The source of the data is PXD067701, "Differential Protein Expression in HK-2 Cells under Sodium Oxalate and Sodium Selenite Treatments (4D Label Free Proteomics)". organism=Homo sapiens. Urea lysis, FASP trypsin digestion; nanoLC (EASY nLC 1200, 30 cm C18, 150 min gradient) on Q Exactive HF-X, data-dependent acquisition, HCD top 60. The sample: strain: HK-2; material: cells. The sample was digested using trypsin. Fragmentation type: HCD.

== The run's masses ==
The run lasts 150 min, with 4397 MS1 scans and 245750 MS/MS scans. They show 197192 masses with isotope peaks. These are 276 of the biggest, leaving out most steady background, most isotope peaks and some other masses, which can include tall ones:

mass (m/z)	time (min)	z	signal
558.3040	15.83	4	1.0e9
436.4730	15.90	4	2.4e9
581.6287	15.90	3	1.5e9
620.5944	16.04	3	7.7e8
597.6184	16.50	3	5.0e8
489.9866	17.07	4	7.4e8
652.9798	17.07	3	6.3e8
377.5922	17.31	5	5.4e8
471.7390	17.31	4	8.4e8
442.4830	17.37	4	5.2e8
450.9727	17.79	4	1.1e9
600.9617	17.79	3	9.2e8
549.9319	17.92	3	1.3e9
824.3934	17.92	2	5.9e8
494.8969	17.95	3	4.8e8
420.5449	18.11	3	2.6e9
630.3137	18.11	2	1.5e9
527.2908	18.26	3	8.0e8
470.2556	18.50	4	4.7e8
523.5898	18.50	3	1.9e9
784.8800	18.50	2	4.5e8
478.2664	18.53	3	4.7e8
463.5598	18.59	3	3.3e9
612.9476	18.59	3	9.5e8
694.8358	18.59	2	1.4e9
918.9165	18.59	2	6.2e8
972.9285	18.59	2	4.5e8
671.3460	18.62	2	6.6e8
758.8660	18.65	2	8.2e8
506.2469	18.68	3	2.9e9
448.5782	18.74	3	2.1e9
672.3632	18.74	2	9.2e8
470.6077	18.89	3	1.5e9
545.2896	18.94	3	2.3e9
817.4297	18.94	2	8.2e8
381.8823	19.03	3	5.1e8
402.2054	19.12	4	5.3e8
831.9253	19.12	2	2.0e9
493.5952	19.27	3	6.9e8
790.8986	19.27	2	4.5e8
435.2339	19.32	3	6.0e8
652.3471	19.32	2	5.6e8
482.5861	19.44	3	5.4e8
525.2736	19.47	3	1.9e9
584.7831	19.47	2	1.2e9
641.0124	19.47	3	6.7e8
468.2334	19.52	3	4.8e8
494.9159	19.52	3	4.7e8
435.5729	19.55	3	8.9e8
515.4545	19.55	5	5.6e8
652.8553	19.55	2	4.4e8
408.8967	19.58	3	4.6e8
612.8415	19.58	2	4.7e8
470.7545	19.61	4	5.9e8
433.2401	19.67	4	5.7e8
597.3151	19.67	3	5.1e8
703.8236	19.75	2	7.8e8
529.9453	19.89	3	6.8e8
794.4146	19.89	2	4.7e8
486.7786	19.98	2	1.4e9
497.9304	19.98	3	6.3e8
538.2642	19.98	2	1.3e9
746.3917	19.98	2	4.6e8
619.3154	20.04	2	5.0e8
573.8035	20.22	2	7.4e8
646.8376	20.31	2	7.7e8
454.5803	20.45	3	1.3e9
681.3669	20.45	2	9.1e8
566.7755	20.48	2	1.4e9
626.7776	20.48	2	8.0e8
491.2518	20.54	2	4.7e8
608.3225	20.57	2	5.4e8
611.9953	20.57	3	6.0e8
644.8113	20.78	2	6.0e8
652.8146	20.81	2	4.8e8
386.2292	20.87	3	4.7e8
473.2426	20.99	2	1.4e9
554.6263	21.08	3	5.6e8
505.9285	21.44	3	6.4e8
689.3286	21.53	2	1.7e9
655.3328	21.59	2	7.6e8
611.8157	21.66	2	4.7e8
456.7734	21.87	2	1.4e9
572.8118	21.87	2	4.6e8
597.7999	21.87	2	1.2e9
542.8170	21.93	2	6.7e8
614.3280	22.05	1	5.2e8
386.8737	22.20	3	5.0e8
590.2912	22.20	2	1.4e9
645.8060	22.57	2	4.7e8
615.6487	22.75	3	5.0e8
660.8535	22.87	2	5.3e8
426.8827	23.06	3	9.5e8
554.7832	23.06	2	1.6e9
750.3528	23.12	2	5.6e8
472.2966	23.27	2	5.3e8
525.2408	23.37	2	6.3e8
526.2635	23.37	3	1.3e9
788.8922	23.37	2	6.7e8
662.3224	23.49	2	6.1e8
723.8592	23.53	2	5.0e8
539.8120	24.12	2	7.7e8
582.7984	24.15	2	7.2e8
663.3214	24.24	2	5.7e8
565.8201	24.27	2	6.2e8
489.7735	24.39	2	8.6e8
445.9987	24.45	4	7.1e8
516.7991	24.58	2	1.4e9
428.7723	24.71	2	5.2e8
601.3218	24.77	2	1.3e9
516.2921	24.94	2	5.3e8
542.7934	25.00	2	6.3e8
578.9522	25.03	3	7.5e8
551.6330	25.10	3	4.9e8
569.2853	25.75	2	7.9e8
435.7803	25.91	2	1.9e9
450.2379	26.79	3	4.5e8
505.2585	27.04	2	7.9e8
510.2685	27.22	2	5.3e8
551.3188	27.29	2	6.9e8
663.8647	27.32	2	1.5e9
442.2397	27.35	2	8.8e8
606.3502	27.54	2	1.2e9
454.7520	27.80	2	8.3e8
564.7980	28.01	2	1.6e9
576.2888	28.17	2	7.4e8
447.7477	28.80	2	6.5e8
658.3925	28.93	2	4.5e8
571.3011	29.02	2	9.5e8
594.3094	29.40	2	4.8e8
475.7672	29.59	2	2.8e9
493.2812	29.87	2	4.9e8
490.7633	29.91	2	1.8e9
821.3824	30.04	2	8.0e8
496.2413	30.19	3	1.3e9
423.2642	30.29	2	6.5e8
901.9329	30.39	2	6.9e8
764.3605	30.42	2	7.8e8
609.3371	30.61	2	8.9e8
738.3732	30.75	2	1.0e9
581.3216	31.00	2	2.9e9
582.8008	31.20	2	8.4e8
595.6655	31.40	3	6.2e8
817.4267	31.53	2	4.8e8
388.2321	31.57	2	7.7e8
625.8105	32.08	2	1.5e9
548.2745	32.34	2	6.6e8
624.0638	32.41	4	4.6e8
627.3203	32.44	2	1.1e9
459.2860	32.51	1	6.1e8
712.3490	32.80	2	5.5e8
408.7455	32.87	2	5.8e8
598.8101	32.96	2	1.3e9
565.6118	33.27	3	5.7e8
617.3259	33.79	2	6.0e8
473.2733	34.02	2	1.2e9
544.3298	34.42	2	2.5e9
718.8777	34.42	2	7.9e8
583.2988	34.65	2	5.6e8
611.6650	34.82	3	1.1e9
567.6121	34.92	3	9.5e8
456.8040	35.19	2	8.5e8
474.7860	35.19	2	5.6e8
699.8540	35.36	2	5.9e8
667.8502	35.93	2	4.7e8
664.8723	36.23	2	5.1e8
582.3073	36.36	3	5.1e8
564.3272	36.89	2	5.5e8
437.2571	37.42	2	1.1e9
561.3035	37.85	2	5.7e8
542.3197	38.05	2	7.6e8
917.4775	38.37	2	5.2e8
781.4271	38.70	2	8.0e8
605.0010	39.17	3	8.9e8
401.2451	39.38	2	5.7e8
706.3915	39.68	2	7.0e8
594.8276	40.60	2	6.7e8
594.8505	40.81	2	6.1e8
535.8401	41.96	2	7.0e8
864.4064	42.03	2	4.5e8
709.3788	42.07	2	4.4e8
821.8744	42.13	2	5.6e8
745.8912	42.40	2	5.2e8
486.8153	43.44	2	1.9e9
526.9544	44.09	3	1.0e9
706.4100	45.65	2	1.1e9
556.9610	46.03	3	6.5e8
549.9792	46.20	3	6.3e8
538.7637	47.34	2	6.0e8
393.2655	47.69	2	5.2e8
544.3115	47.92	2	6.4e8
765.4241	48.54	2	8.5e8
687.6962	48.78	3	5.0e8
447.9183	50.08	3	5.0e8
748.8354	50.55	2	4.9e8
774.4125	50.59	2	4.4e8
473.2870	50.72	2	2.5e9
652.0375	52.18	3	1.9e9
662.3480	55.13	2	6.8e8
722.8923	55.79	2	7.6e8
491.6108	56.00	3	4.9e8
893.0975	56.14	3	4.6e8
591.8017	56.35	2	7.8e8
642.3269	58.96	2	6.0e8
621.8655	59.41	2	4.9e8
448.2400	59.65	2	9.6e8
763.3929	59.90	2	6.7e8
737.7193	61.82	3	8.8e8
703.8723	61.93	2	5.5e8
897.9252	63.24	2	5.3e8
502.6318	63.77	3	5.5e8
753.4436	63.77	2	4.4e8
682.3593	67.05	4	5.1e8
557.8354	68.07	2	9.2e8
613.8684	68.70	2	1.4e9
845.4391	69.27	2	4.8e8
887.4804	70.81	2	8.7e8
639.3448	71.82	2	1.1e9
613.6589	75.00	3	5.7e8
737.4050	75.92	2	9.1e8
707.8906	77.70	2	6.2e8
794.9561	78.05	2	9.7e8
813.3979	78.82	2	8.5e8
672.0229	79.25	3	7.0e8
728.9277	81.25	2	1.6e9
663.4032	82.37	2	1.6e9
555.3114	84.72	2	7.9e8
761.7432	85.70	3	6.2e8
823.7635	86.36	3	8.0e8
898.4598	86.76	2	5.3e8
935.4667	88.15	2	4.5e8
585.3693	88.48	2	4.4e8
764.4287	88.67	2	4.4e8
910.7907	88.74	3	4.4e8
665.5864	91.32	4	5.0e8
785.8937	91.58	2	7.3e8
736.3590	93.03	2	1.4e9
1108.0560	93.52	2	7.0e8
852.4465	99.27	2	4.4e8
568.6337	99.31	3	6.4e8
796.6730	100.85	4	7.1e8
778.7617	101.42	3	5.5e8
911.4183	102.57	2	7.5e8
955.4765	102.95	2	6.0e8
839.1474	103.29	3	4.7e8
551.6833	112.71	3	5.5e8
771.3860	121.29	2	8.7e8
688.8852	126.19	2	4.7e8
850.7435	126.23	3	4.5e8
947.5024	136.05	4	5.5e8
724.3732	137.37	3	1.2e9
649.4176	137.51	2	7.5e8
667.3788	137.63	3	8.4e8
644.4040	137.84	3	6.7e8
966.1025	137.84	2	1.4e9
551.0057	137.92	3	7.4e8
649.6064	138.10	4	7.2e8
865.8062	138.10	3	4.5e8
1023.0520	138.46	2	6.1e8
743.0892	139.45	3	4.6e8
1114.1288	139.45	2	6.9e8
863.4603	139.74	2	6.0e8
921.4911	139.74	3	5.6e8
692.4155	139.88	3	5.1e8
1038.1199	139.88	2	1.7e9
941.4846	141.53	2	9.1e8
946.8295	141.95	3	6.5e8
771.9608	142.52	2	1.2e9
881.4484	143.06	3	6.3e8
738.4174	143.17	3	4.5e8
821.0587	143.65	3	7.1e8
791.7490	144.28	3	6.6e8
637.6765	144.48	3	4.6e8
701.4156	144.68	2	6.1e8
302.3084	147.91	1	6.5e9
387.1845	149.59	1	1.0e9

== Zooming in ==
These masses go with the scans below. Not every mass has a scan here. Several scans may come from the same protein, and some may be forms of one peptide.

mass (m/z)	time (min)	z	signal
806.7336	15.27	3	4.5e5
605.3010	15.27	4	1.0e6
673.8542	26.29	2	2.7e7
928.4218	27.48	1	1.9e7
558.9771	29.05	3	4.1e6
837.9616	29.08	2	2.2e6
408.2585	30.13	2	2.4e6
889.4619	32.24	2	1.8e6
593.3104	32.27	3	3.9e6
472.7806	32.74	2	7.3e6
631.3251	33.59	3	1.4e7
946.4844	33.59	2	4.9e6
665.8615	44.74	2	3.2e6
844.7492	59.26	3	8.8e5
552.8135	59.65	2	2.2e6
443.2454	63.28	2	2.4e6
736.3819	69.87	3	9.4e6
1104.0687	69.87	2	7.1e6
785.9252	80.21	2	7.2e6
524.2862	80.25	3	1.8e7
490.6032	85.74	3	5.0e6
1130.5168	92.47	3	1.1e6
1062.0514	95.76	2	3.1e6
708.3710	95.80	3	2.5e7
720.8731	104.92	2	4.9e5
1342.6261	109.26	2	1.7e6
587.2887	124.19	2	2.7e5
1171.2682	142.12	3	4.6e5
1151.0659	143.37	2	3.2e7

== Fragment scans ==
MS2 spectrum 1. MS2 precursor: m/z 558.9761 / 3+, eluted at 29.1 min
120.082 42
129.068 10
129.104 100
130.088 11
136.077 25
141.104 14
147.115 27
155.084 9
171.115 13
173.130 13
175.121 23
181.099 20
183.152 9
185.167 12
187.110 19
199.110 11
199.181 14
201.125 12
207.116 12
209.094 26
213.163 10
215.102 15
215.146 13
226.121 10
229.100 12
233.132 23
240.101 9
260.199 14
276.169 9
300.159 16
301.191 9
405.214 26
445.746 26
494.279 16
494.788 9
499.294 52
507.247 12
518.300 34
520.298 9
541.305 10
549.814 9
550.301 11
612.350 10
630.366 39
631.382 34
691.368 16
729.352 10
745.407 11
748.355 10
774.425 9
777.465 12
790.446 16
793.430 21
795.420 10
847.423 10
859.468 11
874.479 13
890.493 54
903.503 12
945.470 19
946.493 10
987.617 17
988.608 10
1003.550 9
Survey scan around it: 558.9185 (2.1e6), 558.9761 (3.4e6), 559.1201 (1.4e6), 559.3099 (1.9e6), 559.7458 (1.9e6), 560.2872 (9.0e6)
Fragment ions: 147.12 y1 +K, 405.21 y4 +SGN, 518.30 y5 +I, 631.38 y6 +I, 201.13 b2 +SL, 945.47 b9, 129.10 y1-H2O, 130.09 y1-NH3, 173.13 a2
Proposed peptide: SLKEISDGDVIISGNK - 0.90
Source protein: Epidermal growth factor receptor (EGFR, P00533)

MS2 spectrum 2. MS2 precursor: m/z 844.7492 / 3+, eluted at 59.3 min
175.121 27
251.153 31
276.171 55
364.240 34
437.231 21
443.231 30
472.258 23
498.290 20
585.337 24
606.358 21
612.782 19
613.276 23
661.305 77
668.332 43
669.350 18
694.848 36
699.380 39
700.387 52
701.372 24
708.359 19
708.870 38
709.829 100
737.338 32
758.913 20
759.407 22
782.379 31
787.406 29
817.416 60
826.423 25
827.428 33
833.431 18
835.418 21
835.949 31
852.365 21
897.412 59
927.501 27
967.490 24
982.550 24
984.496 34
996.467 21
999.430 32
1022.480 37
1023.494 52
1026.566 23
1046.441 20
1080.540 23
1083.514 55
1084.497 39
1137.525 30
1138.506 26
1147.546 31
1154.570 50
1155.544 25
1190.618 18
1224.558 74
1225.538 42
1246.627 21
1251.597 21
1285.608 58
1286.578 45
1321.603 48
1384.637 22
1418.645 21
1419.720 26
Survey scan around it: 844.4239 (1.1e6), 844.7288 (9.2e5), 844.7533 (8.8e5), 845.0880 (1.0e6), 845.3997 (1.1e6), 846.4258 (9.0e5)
Fragment ions: 175.12 y1 +R, 668.33 y5, 782.38 y6 +N, 897.41 y7 +D, 996.47 y8 +V, 1083.51 y9 +S, 1384.64 y12 +VMA, 443.23 b4, 984.50 b9, 1147.55 b10 +Y, 1246.63 b11 +V, 1137.53 y10-NH3, 967.49 b9-NH3
Proposed peptide: ANKEILDEAYVMASVDNPHVC(cam)R isolated at M+1 - 0.90
Source protein: Epidermal growth factor receptor (EGFR, P00533)

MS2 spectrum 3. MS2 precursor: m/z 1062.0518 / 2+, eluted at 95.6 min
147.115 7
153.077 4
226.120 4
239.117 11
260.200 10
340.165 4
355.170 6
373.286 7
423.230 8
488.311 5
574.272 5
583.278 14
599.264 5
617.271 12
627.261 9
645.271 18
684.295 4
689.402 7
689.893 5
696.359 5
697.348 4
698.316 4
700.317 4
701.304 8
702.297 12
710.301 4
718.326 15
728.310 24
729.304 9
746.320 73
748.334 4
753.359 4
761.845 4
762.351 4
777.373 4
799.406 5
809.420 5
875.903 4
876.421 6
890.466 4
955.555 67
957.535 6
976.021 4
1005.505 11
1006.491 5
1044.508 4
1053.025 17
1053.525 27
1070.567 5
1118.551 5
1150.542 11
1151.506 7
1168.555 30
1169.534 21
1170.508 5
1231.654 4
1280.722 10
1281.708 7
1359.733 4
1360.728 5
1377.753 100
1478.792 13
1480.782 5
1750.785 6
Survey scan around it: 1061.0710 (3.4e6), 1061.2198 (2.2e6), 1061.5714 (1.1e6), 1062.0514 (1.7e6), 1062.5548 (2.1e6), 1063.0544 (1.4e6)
Fragment ions: 147.12 y1 +K, 260.20 y2 +L, 373.29 y3 +I, 488.31 y4 +D, 955.56 y8, 1070.57 y9 +D, 1280.72 y11 +PL, 1377.75 y12 +P, 689.40 y12++, 1478.79 y13 +T, 976.02 y17++, 645.27 b6, 746.32 b7 +T, 1168.56 b11, 761.85 b14++ +PQE, 1750.79 b16 +LD, 875.90 b16++, 1359.73 y12-H2O, 1360.73 y12-NH3, 627.26 b6-H2O, 728.31 b7-H2O, 1150.54 b11-H2O, 617.27 a6, 718.33 a7, 1053.03 prec-H2O++, 1053.53 prec-NH3++, 226.12 internal-PQ, 239.12 internal-TH, 340.17 internal-THT, 423.23 internal-PPLD, 583.28 internal-PQELD, 696.36 internal-PQELDI, 762.35 b14++ isotope
Proposed peptide: GDSFTHTPPLDPQELDILK - 0.99
Source protein: Epidermal growth factor receptor (EGFR, P00533)

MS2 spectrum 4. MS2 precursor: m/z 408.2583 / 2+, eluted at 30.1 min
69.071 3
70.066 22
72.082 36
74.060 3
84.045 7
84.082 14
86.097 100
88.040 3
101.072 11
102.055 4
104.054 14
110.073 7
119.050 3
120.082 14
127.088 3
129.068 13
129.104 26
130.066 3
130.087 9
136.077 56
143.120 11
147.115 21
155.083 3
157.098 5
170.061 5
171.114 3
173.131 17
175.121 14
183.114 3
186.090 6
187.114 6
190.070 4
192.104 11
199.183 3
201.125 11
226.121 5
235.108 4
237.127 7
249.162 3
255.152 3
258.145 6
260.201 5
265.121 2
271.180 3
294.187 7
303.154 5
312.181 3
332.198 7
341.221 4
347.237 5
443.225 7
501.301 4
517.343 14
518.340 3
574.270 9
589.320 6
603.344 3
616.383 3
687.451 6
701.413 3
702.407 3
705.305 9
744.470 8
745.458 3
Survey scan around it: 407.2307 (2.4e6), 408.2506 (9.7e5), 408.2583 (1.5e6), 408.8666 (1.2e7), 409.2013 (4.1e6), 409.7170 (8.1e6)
Fragment ions: 147.12 y1 +K, 260.20 y2 +I, 347.24 y3 +S, 517.34 y5 +GI, 687.45 y7 +GL, 744.47 y8 +G, 129.07 b2 +AG, 186.09 b3 +G, 129.10 y1-H2O, 130.09 y1-NH3, 101.07 a2, 341.22 internal-GLGI, 84.08 Imm-K-NH3, 86.10 Imm-L/I
Proposed peptide: AGGLGISIK - 0.99
Source protein: Beta-2-syntrophin (SNTB2, Q13425) (or a close relative)

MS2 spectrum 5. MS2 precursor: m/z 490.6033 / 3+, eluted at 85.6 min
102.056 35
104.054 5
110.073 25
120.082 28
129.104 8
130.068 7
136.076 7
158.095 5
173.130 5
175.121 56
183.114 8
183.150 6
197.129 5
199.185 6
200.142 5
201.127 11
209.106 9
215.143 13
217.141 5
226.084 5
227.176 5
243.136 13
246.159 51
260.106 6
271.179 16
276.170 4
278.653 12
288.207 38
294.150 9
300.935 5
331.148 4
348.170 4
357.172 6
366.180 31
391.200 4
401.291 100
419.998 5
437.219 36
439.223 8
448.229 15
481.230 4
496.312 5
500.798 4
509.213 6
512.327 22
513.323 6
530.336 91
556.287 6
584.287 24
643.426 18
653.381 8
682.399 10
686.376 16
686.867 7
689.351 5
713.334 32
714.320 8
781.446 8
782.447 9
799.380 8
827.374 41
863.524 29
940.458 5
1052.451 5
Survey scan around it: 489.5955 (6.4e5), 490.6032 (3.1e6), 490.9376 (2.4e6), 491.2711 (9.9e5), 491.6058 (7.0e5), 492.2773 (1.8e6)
Fragment ions: 175.12 y1 +R, 288.21 y2 +I, 401.29 y3 +I, 530.34 y4 +E, 643.43 y5 +L, 366.18 b3 +DLH, 437.22 b4 +A, 584.29 b5 +F, 713.33 b6 +E, 357.17 b6++, 827.37 b7 +N, 940.46 b8 +L, 158.10 y1-NH3, 271.18 y2-NH3, 512.33 y4-H2O, 348.17 b3-H2O, 201.13 a2, 799.38 a7, 199.19 internal-II-CO, 209.11 internal-HA, 215.14 internal-LE-CO, 227.18 internal-II, 243.14 internal-LE, 102.06 Imm-E, 110.07 Imm-H, 120.08 Imm-F
Proposed peptide: DLHAFENLEIIR - 0.99
Source protein: Epidermal growth factor receptor (EGFR, P00533)

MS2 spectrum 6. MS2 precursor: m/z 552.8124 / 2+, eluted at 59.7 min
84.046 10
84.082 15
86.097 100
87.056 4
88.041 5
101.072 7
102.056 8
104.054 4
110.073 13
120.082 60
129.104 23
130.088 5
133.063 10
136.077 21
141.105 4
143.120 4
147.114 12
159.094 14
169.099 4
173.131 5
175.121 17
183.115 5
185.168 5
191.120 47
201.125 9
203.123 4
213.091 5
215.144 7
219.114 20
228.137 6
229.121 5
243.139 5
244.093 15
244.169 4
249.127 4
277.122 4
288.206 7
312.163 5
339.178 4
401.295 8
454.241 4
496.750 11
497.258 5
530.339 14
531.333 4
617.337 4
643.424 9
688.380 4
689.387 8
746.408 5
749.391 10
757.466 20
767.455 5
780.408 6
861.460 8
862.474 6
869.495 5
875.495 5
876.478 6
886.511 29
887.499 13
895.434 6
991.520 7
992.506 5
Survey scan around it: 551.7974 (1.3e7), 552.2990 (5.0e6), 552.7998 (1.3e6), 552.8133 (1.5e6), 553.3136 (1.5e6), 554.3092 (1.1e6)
Against scan 5, the neutral mass is about 365.18 Da lighter. The peaks in common include that scan's y1, y2, y3, y4 and y5. Moved by the same mass: scan 5's b5 to 219.11 (b2 here).
Fragment ions: 175.12 y1 +R, 288.21 y2 +I, 401.30 y3 +I, 530.34 y4 +E, 643.42 y5 +L, 757.47 y6 +N, 886.51 y7 +E, 219.11 b2 +AF, 869.50 y7-NH3, 191.12 a2, 215.14 internal-LE-CO, 228.14 internal-NL, 243.14 internal-LE, 249.13 internal-FE-CO, 277.12 internal-FE, 84.05 Imm-E-H2O, 86.10 Imm-L/I, 87.06 Imm-N, 102.06 Imm-E, 120.08 Imm-F
Proposed peptide: AFENLEIIR - 0.99
Source protein: Epidermal growth factor receptor (EGFR, P00533)

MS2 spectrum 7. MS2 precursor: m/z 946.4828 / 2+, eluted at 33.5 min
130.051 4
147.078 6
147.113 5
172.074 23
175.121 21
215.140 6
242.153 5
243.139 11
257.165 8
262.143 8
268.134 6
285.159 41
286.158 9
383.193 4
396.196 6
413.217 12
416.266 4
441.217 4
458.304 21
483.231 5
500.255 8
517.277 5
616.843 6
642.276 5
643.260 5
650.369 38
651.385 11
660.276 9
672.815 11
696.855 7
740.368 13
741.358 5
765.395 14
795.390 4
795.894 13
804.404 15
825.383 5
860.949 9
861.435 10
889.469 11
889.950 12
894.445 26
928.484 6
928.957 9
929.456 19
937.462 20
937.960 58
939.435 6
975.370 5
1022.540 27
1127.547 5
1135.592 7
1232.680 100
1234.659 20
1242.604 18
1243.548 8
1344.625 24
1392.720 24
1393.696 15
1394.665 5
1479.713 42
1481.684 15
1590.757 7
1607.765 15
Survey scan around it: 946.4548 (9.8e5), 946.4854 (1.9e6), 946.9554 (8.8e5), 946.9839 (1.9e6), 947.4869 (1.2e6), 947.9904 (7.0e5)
Fragment ions: 175.12 y1 +R, 416.27 y3 +LQ, 650.37 y5 +SF, 765.40 y6 +D, 894.45 y7 +E, 1022.54 y8 +K, 1232.68 y10 +PI, 616.84 y10++, 1392.72 y11 +C(cam), 696.86 y11++, 1479.71 y12 +S, 740.37 y12++, 1607.77 y13 +Q, 804.40 y13++, 860.95 y14++ +L, 889.47 y15++ +G, 172.07 b2 +NG, 285.16 b3 +L, 413.22 b4 +Q, 500.26 b5 +S, 660.28 b6 +C(cam), 1127.55 b10, 1242.60 b11 +D, 795.39 b14++ +SFL, 286.16 y2-NH3, 1590.76 y13-NH3, 795.89 y13-NH3++, 268.13 b3-NH3, 396.20 b4-NH3, 483.23 b5-NH3, 642.28 b6-H2O, 643.26 b6-NH3, 257.17 a3, 937.46 prec-H2O++, 937.96 prec-NH3++, 242.15 internal-LQ
Proposed peptide: NGLQSC(cam)PIKEDSFLQR - 0.99
Source protein: Epidermal growth factor receptor (EGFR, P00533)

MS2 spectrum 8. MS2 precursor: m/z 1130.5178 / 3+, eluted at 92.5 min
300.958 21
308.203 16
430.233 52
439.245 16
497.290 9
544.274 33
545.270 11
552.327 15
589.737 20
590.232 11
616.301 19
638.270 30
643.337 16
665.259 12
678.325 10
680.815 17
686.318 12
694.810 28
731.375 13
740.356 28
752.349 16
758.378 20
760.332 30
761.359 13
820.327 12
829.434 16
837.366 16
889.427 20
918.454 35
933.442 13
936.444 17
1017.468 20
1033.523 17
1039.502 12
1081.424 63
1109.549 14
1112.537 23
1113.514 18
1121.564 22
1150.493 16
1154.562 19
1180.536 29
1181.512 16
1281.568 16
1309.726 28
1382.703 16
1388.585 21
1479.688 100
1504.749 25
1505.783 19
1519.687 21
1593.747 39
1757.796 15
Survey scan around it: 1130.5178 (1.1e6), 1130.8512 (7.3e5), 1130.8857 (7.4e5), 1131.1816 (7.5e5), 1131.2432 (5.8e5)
Fragment ions: 430.23 y4, 544.27 y5 +N, 643.34 y6 +V, 758.38 y7 +D, 889.43 y8 +M, 1017.47 y9 +Q, 1180.54 y10 +Y, 1281.57 y11 +T, 1479.69 y13 +PT, 740.36 y13++, 1593.75 y14 +N, 1154.56 y20++, 820.33 b7, 589.74 b10++ +TC(cam)P, 638.27 b11++ +P, 1388.59 b12 +L, 694.81 b12++, 760.33 b13++ +M, 1519.69 b26-H2O++, 552.33 internal-PPLML
Proposed peptide: DEATC(cam)KDTC(cam)PPLMLYNPTTYQMDVNPEGK isolated at M+1 - 0.90
Source protein: Epidermal growth factor receptor (EGFR, P00533)

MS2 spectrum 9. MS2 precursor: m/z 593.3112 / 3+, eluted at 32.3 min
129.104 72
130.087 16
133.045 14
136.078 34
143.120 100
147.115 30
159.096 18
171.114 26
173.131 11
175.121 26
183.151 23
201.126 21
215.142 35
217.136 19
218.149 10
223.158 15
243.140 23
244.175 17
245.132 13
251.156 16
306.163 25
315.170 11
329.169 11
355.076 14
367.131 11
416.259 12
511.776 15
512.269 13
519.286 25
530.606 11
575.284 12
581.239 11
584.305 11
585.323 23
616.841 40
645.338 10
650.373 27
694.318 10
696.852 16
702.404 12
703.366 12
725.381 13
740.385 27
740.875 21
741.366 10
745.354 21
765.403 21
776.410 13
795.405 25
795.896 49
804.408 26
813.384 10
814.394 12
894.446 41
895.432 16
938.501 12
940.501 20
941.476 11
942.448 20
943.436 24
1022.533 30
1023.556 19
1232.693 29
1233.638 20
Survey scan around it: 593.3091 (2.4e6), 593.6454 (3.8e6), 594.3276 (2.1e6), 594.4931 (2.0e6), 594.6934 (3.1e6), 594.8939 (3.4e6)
Compared with scan 7, the neutral mass is about 114.04 Da lighter. The peaks in common include scan 7's y6, y7, y8, y10, y10++, y11++, y12++ and y13++. Shifted by that mass: that scan's b3 to 171.11 (b2 here).
Fragment ions: 175.12 y1 +R, 416.26 y3 +LQ, 650.37 y5 +SF, 765.40 y6 +D, 894.45 y7 +E, 1022.53 y8 +K, 511.78 y8++, 1232.69 y10 +PI, 616.84 y10++, 696.85 y11++ +C(cam), 740.39 y12++ +S, 804.41 y13++ +Q, 171.11 b2 +GL, 795.41 y13-H2O++, 795.90 y13-NH3++, 143.12 a2, 133.05 Imm-C(cam)
Proposed peptide: GLQSC(cam)PIKEDSFLQR - 0.99
Source protein: Epidermal growth factor receptor (EGFR, P00533)

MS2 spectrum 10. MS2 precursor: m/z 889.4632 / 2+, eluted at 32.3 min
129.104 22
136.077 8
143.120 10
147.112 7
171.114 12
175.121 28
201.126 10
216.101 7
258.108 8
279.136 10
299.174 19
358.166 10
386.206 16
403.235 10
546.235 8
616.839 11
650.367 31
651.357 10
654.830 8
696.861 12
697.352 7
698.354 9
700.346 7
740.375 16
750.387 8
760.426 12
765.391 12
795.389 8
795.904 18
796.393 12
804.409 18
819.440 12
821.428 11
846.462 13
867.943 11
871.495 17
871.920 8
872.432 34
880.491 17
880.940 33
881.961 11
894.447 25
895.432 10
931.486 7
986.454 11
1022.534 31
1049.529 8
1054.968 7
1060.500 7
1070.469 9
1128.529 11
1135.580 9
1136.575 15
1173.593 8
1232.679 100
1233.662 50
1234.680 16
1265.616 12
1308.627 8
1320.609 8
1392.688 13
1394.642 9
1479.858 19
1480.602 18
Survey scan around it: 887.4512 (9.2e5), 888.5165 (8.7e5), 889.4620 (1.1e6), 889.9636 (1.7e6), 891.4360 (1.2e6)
Same neutral mass as scan 9, in a different charge state and at about the same time. The peaks in common include scan 9's y6, y7, y8, y10, y10++, y11++, y12++ and y13++.
Fragment ions: 175.12 y1 +R, 650.37 y5, 765.39 y6 +D, 894.45 y7 +E, 1022.53 y8 +K, 1232.68 y10 +PI, 616.84 y10++, 1392.69 y11 +C(cam), 696.86 y11++, 740.38 y12++ +S, 804.41 y13++ +Q, 171.11 b2 +GL, 299.17 b3 +Q, 386.21 b4 +S, 546.24 b5 +C(cam), 1128.53 b10, 795.39 y13-H2O++, 795.90 y13-NH3++, 143.12 a2, 880.94 prec-NH3++, 216.10 internal-QS
Proposed peptide: GLQSC(cam)PIKEDSFLQR - 0.99
Source protein: Epidermal growth factor receptor (EGFR, P00533)

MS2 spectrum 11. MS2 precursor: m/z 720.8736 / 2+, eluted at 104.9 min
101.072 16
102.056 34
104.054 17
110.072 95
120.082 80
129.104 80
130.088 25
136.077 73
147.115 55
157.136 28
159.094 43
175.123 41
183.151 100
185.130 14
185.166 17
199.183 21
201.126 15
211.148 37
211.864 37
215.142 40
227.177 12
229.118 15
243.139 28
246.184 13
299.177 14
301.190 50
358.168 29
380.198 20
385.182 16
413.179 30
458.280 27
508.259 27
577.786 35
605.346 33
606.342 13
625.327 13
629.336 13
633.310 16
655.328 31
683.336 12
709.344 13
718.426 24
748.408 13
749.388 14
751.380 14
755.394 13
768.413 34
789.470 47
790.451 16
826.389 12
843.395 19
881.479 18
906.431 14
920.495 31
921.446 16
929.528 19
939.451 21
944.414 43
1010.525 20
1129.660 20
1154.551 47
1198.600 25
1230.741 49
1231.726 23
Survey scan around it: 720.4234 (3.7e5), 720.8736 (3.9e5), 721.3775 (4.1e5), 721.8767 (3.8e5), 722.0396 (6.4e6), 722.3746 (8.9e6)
Fragment ions: 175.12 y1 +R, 458.28 y4 +PSV, 605.35 y5 +F, 718.43 y6 +L, 789.47 y7 +A, 920.50 y8 +M, 1198.60 y10 +DY, 243.14 b2 +LE, 358.17 b3 +D, 655.33 y11-H2O++, 215.14 a2, 102.06 Imm-E, 104.05 Imm-M, 120.08 Imm-F, 136.08 Imm-Y
Proposed peptide: LEDYMALFPSVR - 0.99
Source protein: Polypeptide N-acetylgalactosaminyltransferase 10 (GALNT10, Q86SR1)

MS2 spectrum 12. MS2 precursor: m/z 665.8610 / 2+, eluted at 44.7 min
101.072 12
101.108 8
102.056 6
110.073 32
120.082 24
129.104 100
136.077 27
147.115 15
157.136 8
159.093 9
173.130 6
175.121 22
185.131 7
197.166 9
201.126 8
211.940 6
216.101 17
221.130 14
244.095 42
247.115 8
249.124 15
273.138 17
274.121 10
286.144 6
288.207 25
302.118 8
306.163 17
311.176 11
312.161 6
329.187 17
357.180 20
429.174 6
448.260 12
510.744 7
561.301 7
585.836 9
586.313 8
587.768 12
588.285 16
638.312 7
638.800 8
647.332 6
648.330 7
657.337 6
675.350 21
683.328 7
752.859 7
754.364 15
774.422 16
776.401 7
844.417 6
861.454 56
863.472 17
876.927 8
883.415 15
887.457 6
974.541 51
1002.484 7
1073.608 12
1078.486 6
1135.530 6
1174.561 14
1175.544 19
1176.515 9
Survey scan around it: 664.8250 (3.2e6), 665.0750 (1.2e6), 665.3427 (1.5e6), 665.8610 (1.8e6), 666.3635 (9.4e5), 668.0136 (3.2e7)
Fragment ions: 175.12 y1 +R, 288.21 y2 +L, 561.30 y5 +GTD, 675.35 y6 +N, 774.42 y7 +V, 861.45 y8 +S, 974.54 y9 +L, 244.10 b3 +GDA, 357.18 b4 +I, 844.42 y8-NH3, 216.10 a3, 329.19 a4
Proposed peptide: GDAILSVNGTDLR - 0.99
Source protein: Beta-2-syntrophin (SNTB2, Q13425)

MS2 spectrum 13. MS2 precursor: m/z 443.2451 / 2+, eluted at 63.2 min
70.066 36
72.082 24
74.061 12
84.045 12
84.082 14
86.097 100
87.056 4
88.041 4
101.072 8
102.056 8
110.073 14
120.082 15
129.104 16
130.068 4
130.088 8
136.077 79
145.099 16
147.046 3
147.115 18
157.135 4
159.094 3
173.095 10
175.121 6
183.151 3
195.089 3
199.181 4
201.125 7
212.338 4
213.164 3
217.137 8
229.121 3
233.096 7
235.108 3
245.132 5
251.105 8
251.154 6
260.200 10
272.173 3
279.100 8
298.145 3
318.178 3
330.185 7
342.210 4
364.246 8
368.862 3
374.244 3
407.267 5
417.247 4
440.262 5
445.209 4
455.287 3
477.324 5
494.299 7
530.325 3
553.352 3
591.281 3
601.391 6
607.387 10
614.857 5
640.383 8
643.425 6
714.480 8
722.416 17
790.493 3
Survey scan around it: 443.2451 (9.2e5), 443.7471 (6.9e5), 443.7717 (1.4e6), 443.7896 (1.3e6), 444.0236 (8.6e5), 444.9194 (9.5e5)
Fragment ions: 147.12 y1 +K, 260.20 y2 +L, 407.27 y3 +F, 494.30 y4 +S, 607.39 y5 +L, 722.42 y6 +D, 279.10 b2 +YD, 129.10 y1-H2O, 130.09 y1-NH3, 251.11 a2, 201.13 internal-LS, 229.12 internal-DL, 235.11 internal-SF, 84.08 Imm-K-NH3, 86.10 Imm-L/I, 88.04 Imm-D, 120.08 Imm-F, 136.08 Imm-Y
Proposed peptide: YDLSFLK - 0.99
Source protein: Epidermal growth factor receptor (EGFR, P00533)

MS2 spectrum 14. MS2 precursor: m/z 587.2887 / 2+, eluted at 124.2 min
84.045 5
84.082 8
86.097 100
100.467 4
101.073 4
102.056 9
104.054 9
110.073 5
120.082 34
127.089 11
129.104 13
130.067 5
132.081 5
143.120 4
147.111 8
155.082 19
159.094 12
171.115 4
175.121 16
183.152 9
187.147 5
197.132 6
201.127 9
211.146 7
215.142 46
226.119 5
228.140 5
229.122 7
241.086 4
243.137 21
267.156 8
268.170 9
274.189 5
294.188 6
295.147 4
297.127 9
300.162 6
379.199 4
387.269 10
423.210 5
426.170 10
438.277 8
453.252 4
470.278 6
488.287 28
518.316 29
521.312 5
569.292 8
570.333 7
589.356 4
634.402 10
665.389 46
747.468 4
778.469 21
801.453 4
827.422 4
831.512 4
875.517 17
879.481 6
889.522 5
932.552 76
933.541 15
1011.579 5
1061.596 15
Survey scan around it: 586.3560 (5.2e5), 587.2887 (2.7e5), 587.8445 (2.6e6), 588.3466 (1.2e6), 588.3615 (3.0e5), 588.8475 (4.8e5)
Fragment ions: none made
Proposed peptide: unknown

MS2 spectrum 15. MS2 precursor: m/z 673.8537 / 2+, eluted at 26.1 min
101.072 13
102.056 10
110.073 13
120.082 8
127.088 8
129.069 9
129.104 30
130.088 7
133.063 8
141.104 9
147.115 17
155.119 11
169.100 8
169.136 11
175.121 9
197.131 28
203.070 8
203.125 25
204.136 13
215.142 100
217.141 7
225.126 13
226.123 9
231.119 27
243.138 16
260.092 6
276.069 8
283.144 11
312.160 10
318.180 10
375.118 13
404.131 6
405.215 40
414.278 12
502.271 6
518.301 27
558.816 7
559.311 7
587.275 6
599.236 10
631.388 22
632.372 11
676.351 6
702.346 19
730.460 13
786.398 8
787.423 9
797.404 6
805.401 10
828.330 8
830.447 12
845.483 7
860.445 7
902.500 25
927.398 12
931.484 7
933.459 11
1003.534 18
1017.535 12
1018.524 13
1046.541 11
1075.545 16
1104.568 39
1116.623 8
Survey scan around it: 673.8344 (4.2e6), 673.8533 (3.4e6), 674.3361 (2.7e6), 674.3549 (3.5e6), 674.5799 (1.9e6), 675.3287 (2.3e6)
Against scan 1, the neutral mass is about 328.21 Da lighter. Recurring here: that scan's y1, y4, y5 and y6.
Fragment ions: 147.12 y1 +K, 318.18 y3 +GN, 405.22 y4 +S, 518.30 y5 +I, 631.39 y6 +I, 730.46 y7 +V, 845.48 y8 +D, 902.50 y9 +G, 1017.54 y10 +D, 1104.57 y11 +S, 243.14 b2 +EI, 129.10 y1-H2O, 130.09 y1-NH3, 225.13 b2-H2O, 312.16 b3-H2O, 599.24 b6-H2O, 102.06 a1, 215.14 a2, 203.07 internal-SD, 260.09 internal-SDG, 375.12 internal-SDGD
Proposed peptide: EISDGDVIISGNK - 0.99
Source protein: Epidermal growth factor receptor (EGFR, P00533)
Probably mixed in: GDVGSADIQDLEK, 2+, precursor 673.84. Ions: 860.45 y7, 931.48 y8, 1018.52 y9, 1075.55 y10

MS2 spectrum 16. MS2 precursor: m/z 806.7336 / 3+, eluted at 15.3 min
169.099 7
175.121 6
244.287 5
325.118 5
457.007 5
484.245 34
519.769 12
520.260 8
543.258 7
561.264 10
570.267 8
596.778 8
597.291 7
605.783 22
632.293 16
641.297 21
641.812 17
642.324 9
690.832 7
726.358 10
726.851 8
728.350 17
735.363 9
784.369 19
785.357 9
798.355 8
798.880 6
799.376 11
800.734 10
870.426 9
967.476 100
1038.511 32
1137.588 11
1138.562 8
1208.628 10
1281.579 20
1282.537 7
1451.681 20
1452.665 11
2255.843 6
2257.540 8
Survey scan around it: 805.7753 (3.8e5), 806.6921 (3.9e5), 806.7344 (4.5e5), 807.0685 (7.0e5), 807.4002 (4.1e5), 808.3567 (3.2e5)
Fragment ions: 175.12 y1 +R, 543.26 y5, 728.35 y7 +GQ, 799.38 y8 +A, 870.43 y9 +A, 967.48 y10 +P, 484.25 y10++, 1038.51 y11 +A, 519.77 y11++, 1137.59 y12 +V, 1208.63 y13 +A, 784.37 b7, 570.27 b12++, 605.78 b13++ +A, 1281.58 b14 +A, 641.30 b14++, 690.83 b15++ +V, 1451.68 b16 +A, 726.36 b16++, 561.26 b12-H2O++, 596.78 b13-H2O++, 632.29 b14-H2O++, 800.73 prec-H2O+++, 169.10 internal-AP
Proposed peptide: ERQPDGTPGGSGAAVAPAAGQGSHSR - 0.90
Source protein: Polypeptide N-acetylgalactosaminyltransferase 10 (GALNT10, Q86SR1)

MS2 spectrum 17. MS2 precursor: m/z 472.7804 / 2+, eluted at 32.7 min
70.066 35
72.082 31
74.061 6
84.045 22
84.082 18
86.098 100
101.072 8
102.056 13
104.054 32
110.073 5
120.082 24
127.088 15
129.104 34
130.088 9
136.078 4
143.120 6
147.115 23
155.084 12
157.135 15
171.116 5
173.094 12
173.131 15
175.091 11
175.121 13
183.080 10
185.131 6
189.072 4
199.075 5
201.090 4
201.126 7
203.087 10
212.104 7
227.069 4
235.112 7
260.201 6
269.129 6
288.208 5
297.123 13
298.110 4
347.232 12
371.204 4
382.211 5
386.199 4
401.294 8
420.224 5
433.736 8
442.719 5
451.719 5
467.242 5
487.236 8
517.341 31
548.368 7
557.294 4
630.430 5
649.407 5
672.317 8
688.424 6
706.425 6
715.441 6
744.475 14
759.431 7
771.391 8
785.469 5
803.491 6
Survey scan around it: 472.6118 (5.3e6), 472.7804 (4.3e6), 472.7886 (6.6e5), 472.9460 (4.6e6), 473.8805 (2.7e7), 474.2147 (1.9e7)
Compared with scan 4, this peptide measures about 129.04 Da heavier. Shared peaks include that scan's y1, y2, y3, y5 and y8.
Fragment ions: 147.12 y1 +K, 260.20 y2 +I, 347.23 y3 +S, 517.34 y5 +GI, 630.43 y6 +L, 744.48 y8 +GG, 201.09 b2 +EA, 129.10 y1-H2O, 130.09 y1-NH3, 183.08 b2-H2O, 297.12 b4-H2O, 102.06 a1, 173.09 a2, 84.05 Imm-E-H2O, 84.08 Imm-K-NH3, 86.10 Imm-L/I
Proposed peptide: EAGGLGISIK - 0.99
Source protein: Beta-2-syntrophin (SNTB2, Q13425)

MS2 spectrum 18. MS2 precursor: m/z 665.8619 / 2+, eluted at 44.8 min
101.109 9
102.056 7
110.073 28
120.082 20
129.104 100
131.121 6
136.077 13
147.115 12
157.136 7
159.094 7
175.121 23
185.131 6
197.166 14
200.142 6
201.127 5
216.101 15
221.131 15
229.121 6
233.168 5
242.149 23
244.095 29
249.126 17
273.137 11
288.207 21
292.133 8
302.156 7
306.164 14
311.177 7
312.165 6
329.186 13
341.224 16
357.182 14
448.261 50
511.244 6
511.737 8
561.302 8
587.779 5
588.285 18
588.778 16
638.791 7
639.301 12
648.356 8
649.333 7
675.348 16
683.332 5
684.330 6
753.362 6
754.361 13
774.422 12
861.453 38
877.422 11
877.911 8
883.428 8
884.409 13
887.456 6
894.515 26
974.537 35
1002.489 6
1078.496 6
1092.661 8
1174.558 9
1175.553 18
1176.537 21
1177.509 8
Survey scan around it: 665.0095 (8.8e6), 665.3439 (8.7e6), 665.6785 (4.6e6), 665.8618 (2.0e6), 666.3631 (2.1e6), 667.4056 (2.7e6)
Same precursor as scan 12 and at about the same time. Recurring here: scan 12's b4, y1, y2, y5, y6, y7, y8 and y9.
Fragment ions: 175.12 y1 +R, 288.21 y2 +L, 561.30 y5 +GTD, 675.35 y6 +N, 774.42 y7 +V, 861.45 y8 +S, 974.54 y9 +L, 244.10 b3 +GDA, 357.18 b4 +I, 216.10 a3, 329.19 a4
Proposed peptide: GDAILSVNGTDLR - 0.99
Source protein: Beta-2-syntrophin (SNTB2, Q13425)

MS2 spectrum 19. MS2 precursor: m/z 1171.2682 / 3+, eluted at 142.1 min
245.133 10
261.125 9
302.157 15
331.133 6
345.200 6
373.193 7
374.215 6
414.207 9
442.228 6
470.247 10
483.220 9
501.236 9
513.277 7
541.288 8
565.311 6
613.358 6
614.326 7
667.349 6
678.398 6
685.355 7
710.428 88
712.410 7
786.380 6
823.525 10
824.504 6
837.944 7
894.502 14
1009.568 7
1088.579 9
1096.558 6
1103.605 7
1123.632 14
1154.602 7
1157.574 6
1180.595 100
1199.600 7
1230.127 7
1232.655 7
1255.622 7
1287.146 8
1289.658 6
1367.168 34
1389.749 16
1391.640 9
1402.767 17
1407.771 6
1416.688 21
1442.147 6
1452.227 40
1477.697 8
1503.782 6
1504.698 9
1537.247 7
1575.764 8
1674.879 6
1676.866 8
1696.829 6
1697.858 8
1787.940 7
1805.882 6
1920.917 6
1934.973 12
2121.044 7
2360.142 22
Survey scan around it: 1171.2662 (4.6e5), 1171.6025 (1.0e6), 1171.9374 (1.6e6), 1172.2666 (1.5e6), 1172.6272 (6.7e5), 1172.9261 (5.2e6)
Fragment ions: 613.36 y5, 710.43 y6 +P, 1009.57 y8 +WL, 1123.63 y9 +N, 1407.77 y12 +ANV, 1696.83 y14 +C(cam)E, 1920.92 y16 +SH, 1255.62 y21++, 245.13 b2 +ML, 302.16 b3 +G, 373.19 b4 +A, 1389.75 y12-H2O, 541.29 b6-H2O
Proposed peptide: MLGASVATGDVITFLDSHC(cam)EANVNWLPPLLDR - 0.90
Source protein: Polypeptide N-acetylgalactosaminyltransferase 10 (GALNT10, Q86SR1)

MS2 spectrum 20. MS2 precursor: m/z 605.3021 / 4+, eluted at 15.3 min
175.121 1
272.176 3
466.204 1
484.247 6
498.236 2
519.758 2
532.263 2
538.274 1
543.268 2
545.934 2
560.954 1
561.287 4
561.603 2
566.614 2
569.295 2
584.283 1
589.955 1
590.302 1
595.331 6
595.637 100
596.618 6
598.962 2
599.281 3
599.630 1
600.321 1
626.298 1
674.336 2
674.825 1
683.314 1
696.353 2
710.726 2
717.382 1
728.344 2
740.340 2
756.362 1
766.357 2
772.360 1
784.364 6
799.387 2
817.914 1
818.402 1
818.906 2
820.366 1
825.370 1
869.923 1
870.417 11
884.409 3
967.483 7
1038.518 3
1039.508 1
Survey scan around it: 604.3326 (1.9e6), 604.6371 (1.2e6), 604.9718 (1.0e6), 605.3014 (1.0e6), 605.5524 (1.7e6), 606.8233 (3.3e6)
Same neutral mass as scan 16, at another charge and at about the same time. Shared peaks include that scan's y5, y7, y8, y9, y10, y10++, y11 and y11++.
Fragment ions: 175.12 y1 +R, 543.27 y5, 728.34 y7 +GQ, 799.39 y8 +A, 870.42 y9 +A, 967.48 y10 +P, 484.25 y10++, 1038.52 y11 +A, 519.76 y11++, 569.30 y12++ +V, 817.91 y19++, 626.30 b5, 683.31 b6 +G, 784.36 b7 +T, 498.24 b10++ +PGG, 766.36 b7-H2O
Proposed peptide: ERQPDGTPGGSGAAVAPAAGQGSHSR - 0.90
Source protein: Polypeptide N-acetylgalactosaminyltransferase 10 (GALNT10, Q86SR1)

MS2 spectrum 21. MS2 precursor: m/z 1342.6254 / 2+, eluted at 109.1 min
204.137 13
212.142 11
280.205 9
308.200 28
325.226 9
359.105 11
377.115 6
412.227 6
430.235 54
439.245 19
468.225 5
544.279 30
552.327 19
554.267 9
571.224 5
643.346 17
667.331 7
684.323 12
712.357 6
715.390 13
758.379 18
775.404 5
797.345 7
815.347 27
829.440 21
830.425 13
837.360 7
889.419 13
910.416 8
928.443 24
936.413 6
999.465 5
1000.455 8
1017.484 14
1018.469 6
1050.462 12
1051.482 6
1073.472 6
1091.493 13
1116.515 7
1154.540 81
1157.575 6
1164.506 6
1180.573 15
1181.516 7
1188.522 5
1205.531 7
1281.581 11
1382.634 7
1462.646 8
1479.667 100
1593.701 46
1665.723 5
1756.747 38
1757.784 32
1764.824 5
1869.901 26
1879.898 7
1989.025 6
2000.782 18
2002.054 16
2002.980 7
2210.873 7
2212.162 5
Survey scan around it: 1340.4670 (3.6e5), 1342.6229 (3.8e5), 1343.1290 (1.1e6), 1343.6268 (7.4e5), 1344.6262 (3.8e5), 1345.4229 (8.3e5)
Fragment ions: 204.14 y2 +GK, 430.24 y4 +PE, 544.28 y5 +N, 643.35 y6 +V, 758.38 y7 +D, 889.42 y8 +M, 1017.48 y9 +Q, 1281.58 y11 +TY, 1382.63 y12 +T, 1479.67 y13 +P, 1593.70 y14 +N, 1869.90 y16 +LY, 1154.54 y20++, 377.12 b3 +DTC(cam), 571.22 b5 +PP, 815.35 b7 +LM, 928.44 b8 +L, 1091.49 b9 +Y, 1205.53 b10 +N, 412.23 y4-H2O, 999.47 y9-H2O, 1000.46 y9-NH3, 1462.65 y13-NH3, 359.11 b3-H2O, 797.35 b7-H2O, 910.42 b8-H2O, 1073.47 b9-H2O, 1188.52 b10-NH3, 308.20 internal-PPL, 552.33 internal-PPLML, 715.39 internal-PPLMLY
Proposed peptide: DTC(cam)PPLMLYNPTTYQMDVNPEGK - 0.99
Source protein: Epidermal growth factor receptor (EGFR, P00533)

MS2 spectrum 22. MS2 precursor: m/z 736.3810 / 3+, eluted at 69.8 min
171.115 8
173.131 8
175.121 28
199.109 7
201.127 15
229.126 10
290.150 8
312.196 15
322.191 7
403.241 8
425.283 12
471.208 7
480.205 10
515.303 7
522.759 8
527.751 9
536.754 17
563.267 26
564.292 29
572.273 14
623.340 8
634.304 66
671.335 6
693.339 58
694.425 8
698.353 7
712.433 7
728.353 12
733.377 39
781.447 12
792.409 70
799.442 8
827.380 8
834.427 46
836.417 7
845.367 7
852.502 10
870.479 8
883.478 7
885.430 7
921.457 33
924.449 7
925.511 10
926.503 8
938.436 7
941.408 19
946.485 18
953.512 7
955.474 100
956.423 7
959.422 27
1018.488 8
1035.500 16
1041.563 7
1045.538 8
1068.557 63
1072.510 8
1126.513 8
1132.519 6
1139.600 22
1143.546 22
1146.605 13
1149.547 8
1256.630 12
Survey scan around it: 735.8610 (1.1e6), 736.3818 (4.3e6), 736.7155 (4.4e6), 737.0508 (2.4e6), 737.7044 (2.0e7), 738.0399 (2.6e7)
Fragment ions: 175.12 y1 +R, 290.15 y2 +D, 403.24 y3 +I, 563.27 y4 +C(cam), 634.30 y5 +A, 733.38 y6 +V, 834.43 y7 +T, 921.46 y8 +S, 1035.50 y9 +N, 1149.55 y10 +N, 199.11 b2 +TP, 312.20 b3 +L, 425.28 b4 +L, 712.43 b7 +SSL, 1018.49 y9-NH3, 1132.52 y10-NH3, 694.43 b7-H2O, 781.45 b8-H2O, 852.50 b9-H2O, 171.12 a2
Proposed peptide: TPLLSSLSATSNNSTVAC(cam)IDR - 0.99
Source protein: Epidermal growth factor receptor (EGFR, P00533)

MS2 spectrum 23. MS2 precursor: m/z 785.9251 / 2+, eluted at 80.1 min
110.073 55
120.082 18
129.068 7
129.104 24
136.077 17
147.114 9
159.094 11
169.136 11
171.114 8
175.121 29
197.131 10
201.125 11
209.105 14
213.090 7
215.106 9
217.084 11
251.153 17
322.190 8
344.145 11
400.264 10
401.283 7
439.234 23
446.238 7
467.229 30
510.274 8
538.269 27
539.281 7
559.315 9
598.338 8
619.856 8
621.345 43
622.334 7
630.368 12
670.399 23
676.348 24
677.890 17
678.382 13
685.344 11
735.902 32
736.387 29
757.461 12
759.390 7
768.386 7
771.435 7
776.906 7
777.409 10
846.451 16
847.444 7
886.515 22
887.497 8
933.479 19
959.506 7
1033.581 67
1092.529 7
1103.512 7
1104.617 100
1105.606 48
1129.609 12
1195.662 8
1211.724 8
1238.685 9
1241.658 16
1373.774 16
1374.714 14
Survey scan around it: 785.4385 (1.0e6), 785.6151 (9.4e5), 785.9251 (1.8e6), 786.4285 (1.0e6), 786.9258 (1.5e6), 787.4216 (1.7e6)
Compared with scan 5, this peptide measures about 101.05 Da heavier. The peaks in common include that scan's y1 and y3. Shifted by that mass: that scan's b3 to 467.23 (b4 here), b4 to 538.27 (b5 here), b5 to 685.34 (b6 here).
Fragment ions: 175.12 y1 +R, 401.28 y3 +II, 757.46 y6 +NLE, 886.52 y7 +E, 1033.58 y8 +F, 1104.62 y9 +A, 1241.66 y10 +H, 621.35 y10++, 677.89 y11++ +L, 217.08 b2 +TD, 467.23 b4 +LH, 538.27 b5 +A, 685.34 b6 +F, 439.23 a4, 510.27 a5, 776.91 prec-H2O++, 777.41 prec-NH3++, 209.11 internal-HA, 251.15 internal-LH, 322.19 internal-LHA, 110.07 Imm-H, 120.08 Imm-F
Proposed peptide: TDLHAFENLEIIR - 0.99
Source protein: Epidermal growth factor receptor (EGFR, P00533)

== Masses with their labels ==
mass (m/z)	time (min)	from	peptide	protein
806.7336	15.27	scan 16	ERQPDGTPGGSGAAVAPAAGQGSHSR	GALNT10
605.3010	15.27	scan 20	ERQPDGTPGGSGAAVAPAAGQGSHSR	GALNT10
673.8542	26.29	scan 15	EISDGDVIISGNK	EGFR
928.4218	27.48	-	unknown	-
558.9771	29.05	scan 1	SLKEISDGDVIISGNK	EGFR
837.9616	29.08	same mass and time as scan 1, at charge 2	SLKEISDGDVIISGNK	EGFR
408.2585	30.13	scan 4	AGGLGISIK	SNTB2 (or a close relative)
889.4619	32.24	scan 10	GLQSC(cam)PIKEDSFLQR	EGFR
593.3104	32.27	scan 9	GLQSC(cam)PIKEDSFLQR	EGFR
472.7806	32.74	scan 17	EAGGLGISIK	SNTB2
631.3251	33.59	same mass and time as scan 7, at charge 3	NGLQSC(cam)PIKEDSFLQR	EGFR
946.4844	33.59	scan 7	NGLQSC(cam)PIKEDSFLQR	EGFR
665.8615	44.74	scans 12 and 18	GDAILSVNGTDLR	SNTB2
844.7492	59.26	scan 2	ANKEILDEAYVMASVDNPHVC(cam)R isolated at M+1	EGFR
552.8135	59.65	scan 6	AFENLEIIR	EGFR
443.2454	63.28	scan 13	YDLSFLK	EGFR
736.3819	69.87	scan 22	TPLLSSLSATSNNSTVAC(cam)IDR	EGFR
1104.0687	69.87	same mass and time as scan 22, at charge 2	TPLLSSLSATSNNSTVAC(cam)IDR	EGFR
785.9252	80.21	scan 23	TDLHAFENLEIIR	EGFR
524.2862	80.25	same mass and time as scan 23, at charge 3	TDLHAFENLEIIR	EGFR
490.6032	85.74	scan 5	DLHAFENLEIIR	EGFR
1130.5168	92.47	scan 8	DEATC(cam)KDTC(cam)PPLMLYNPTTYQMDVNPEGK isolated at M+1	EGFR
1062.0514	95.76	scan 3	GDSFTHTPPLDPQELDILK	EGFR
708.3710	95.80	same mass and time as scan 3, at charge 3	GDSFTHTPPLDPQELDILK	EGFR
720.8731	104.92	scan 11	LEDYMALFPSVR	GALNT10
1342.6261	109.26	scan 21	DTC(cam)PPLMLYNPTTYQMDVNPEGK	EGFR
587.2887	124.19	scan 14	unknown	-
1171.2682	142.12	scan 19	MLGASVATGDVITFLDSHC(cam)EANVNWLPPLLDR	GALNT10
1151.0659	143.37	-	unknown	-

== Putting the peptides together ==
- Scans 1, 2, 3, 5, 6, 7, 8, 9, 10, 13, 15, 21, 22 and 23: 13 peptides of Epidermal growth factor receptor (EGFR, P00533). These scans cover residues 74-80, 256-284, 378-396, 415-427, 452-467, 755-776 and 1032-1068 of its 1210 residues.
- Scans 4, 12, 17 and 18: 3 peptides of Beta-2-syntrophin (SNTB2, Q13425). These scans cover residues 122-131 and 160-172 of its 540 residues. 1 of the peptides could also come from a close relative.
- Scans 11, 16, 19 and 20: 3 peptides of Polypeptide N-acetylgalactosaminyltransferase 10 (GALNT10, Q86SR1). These scans cover residues 33-58, 196-207 and 222-253 of its 603 residues.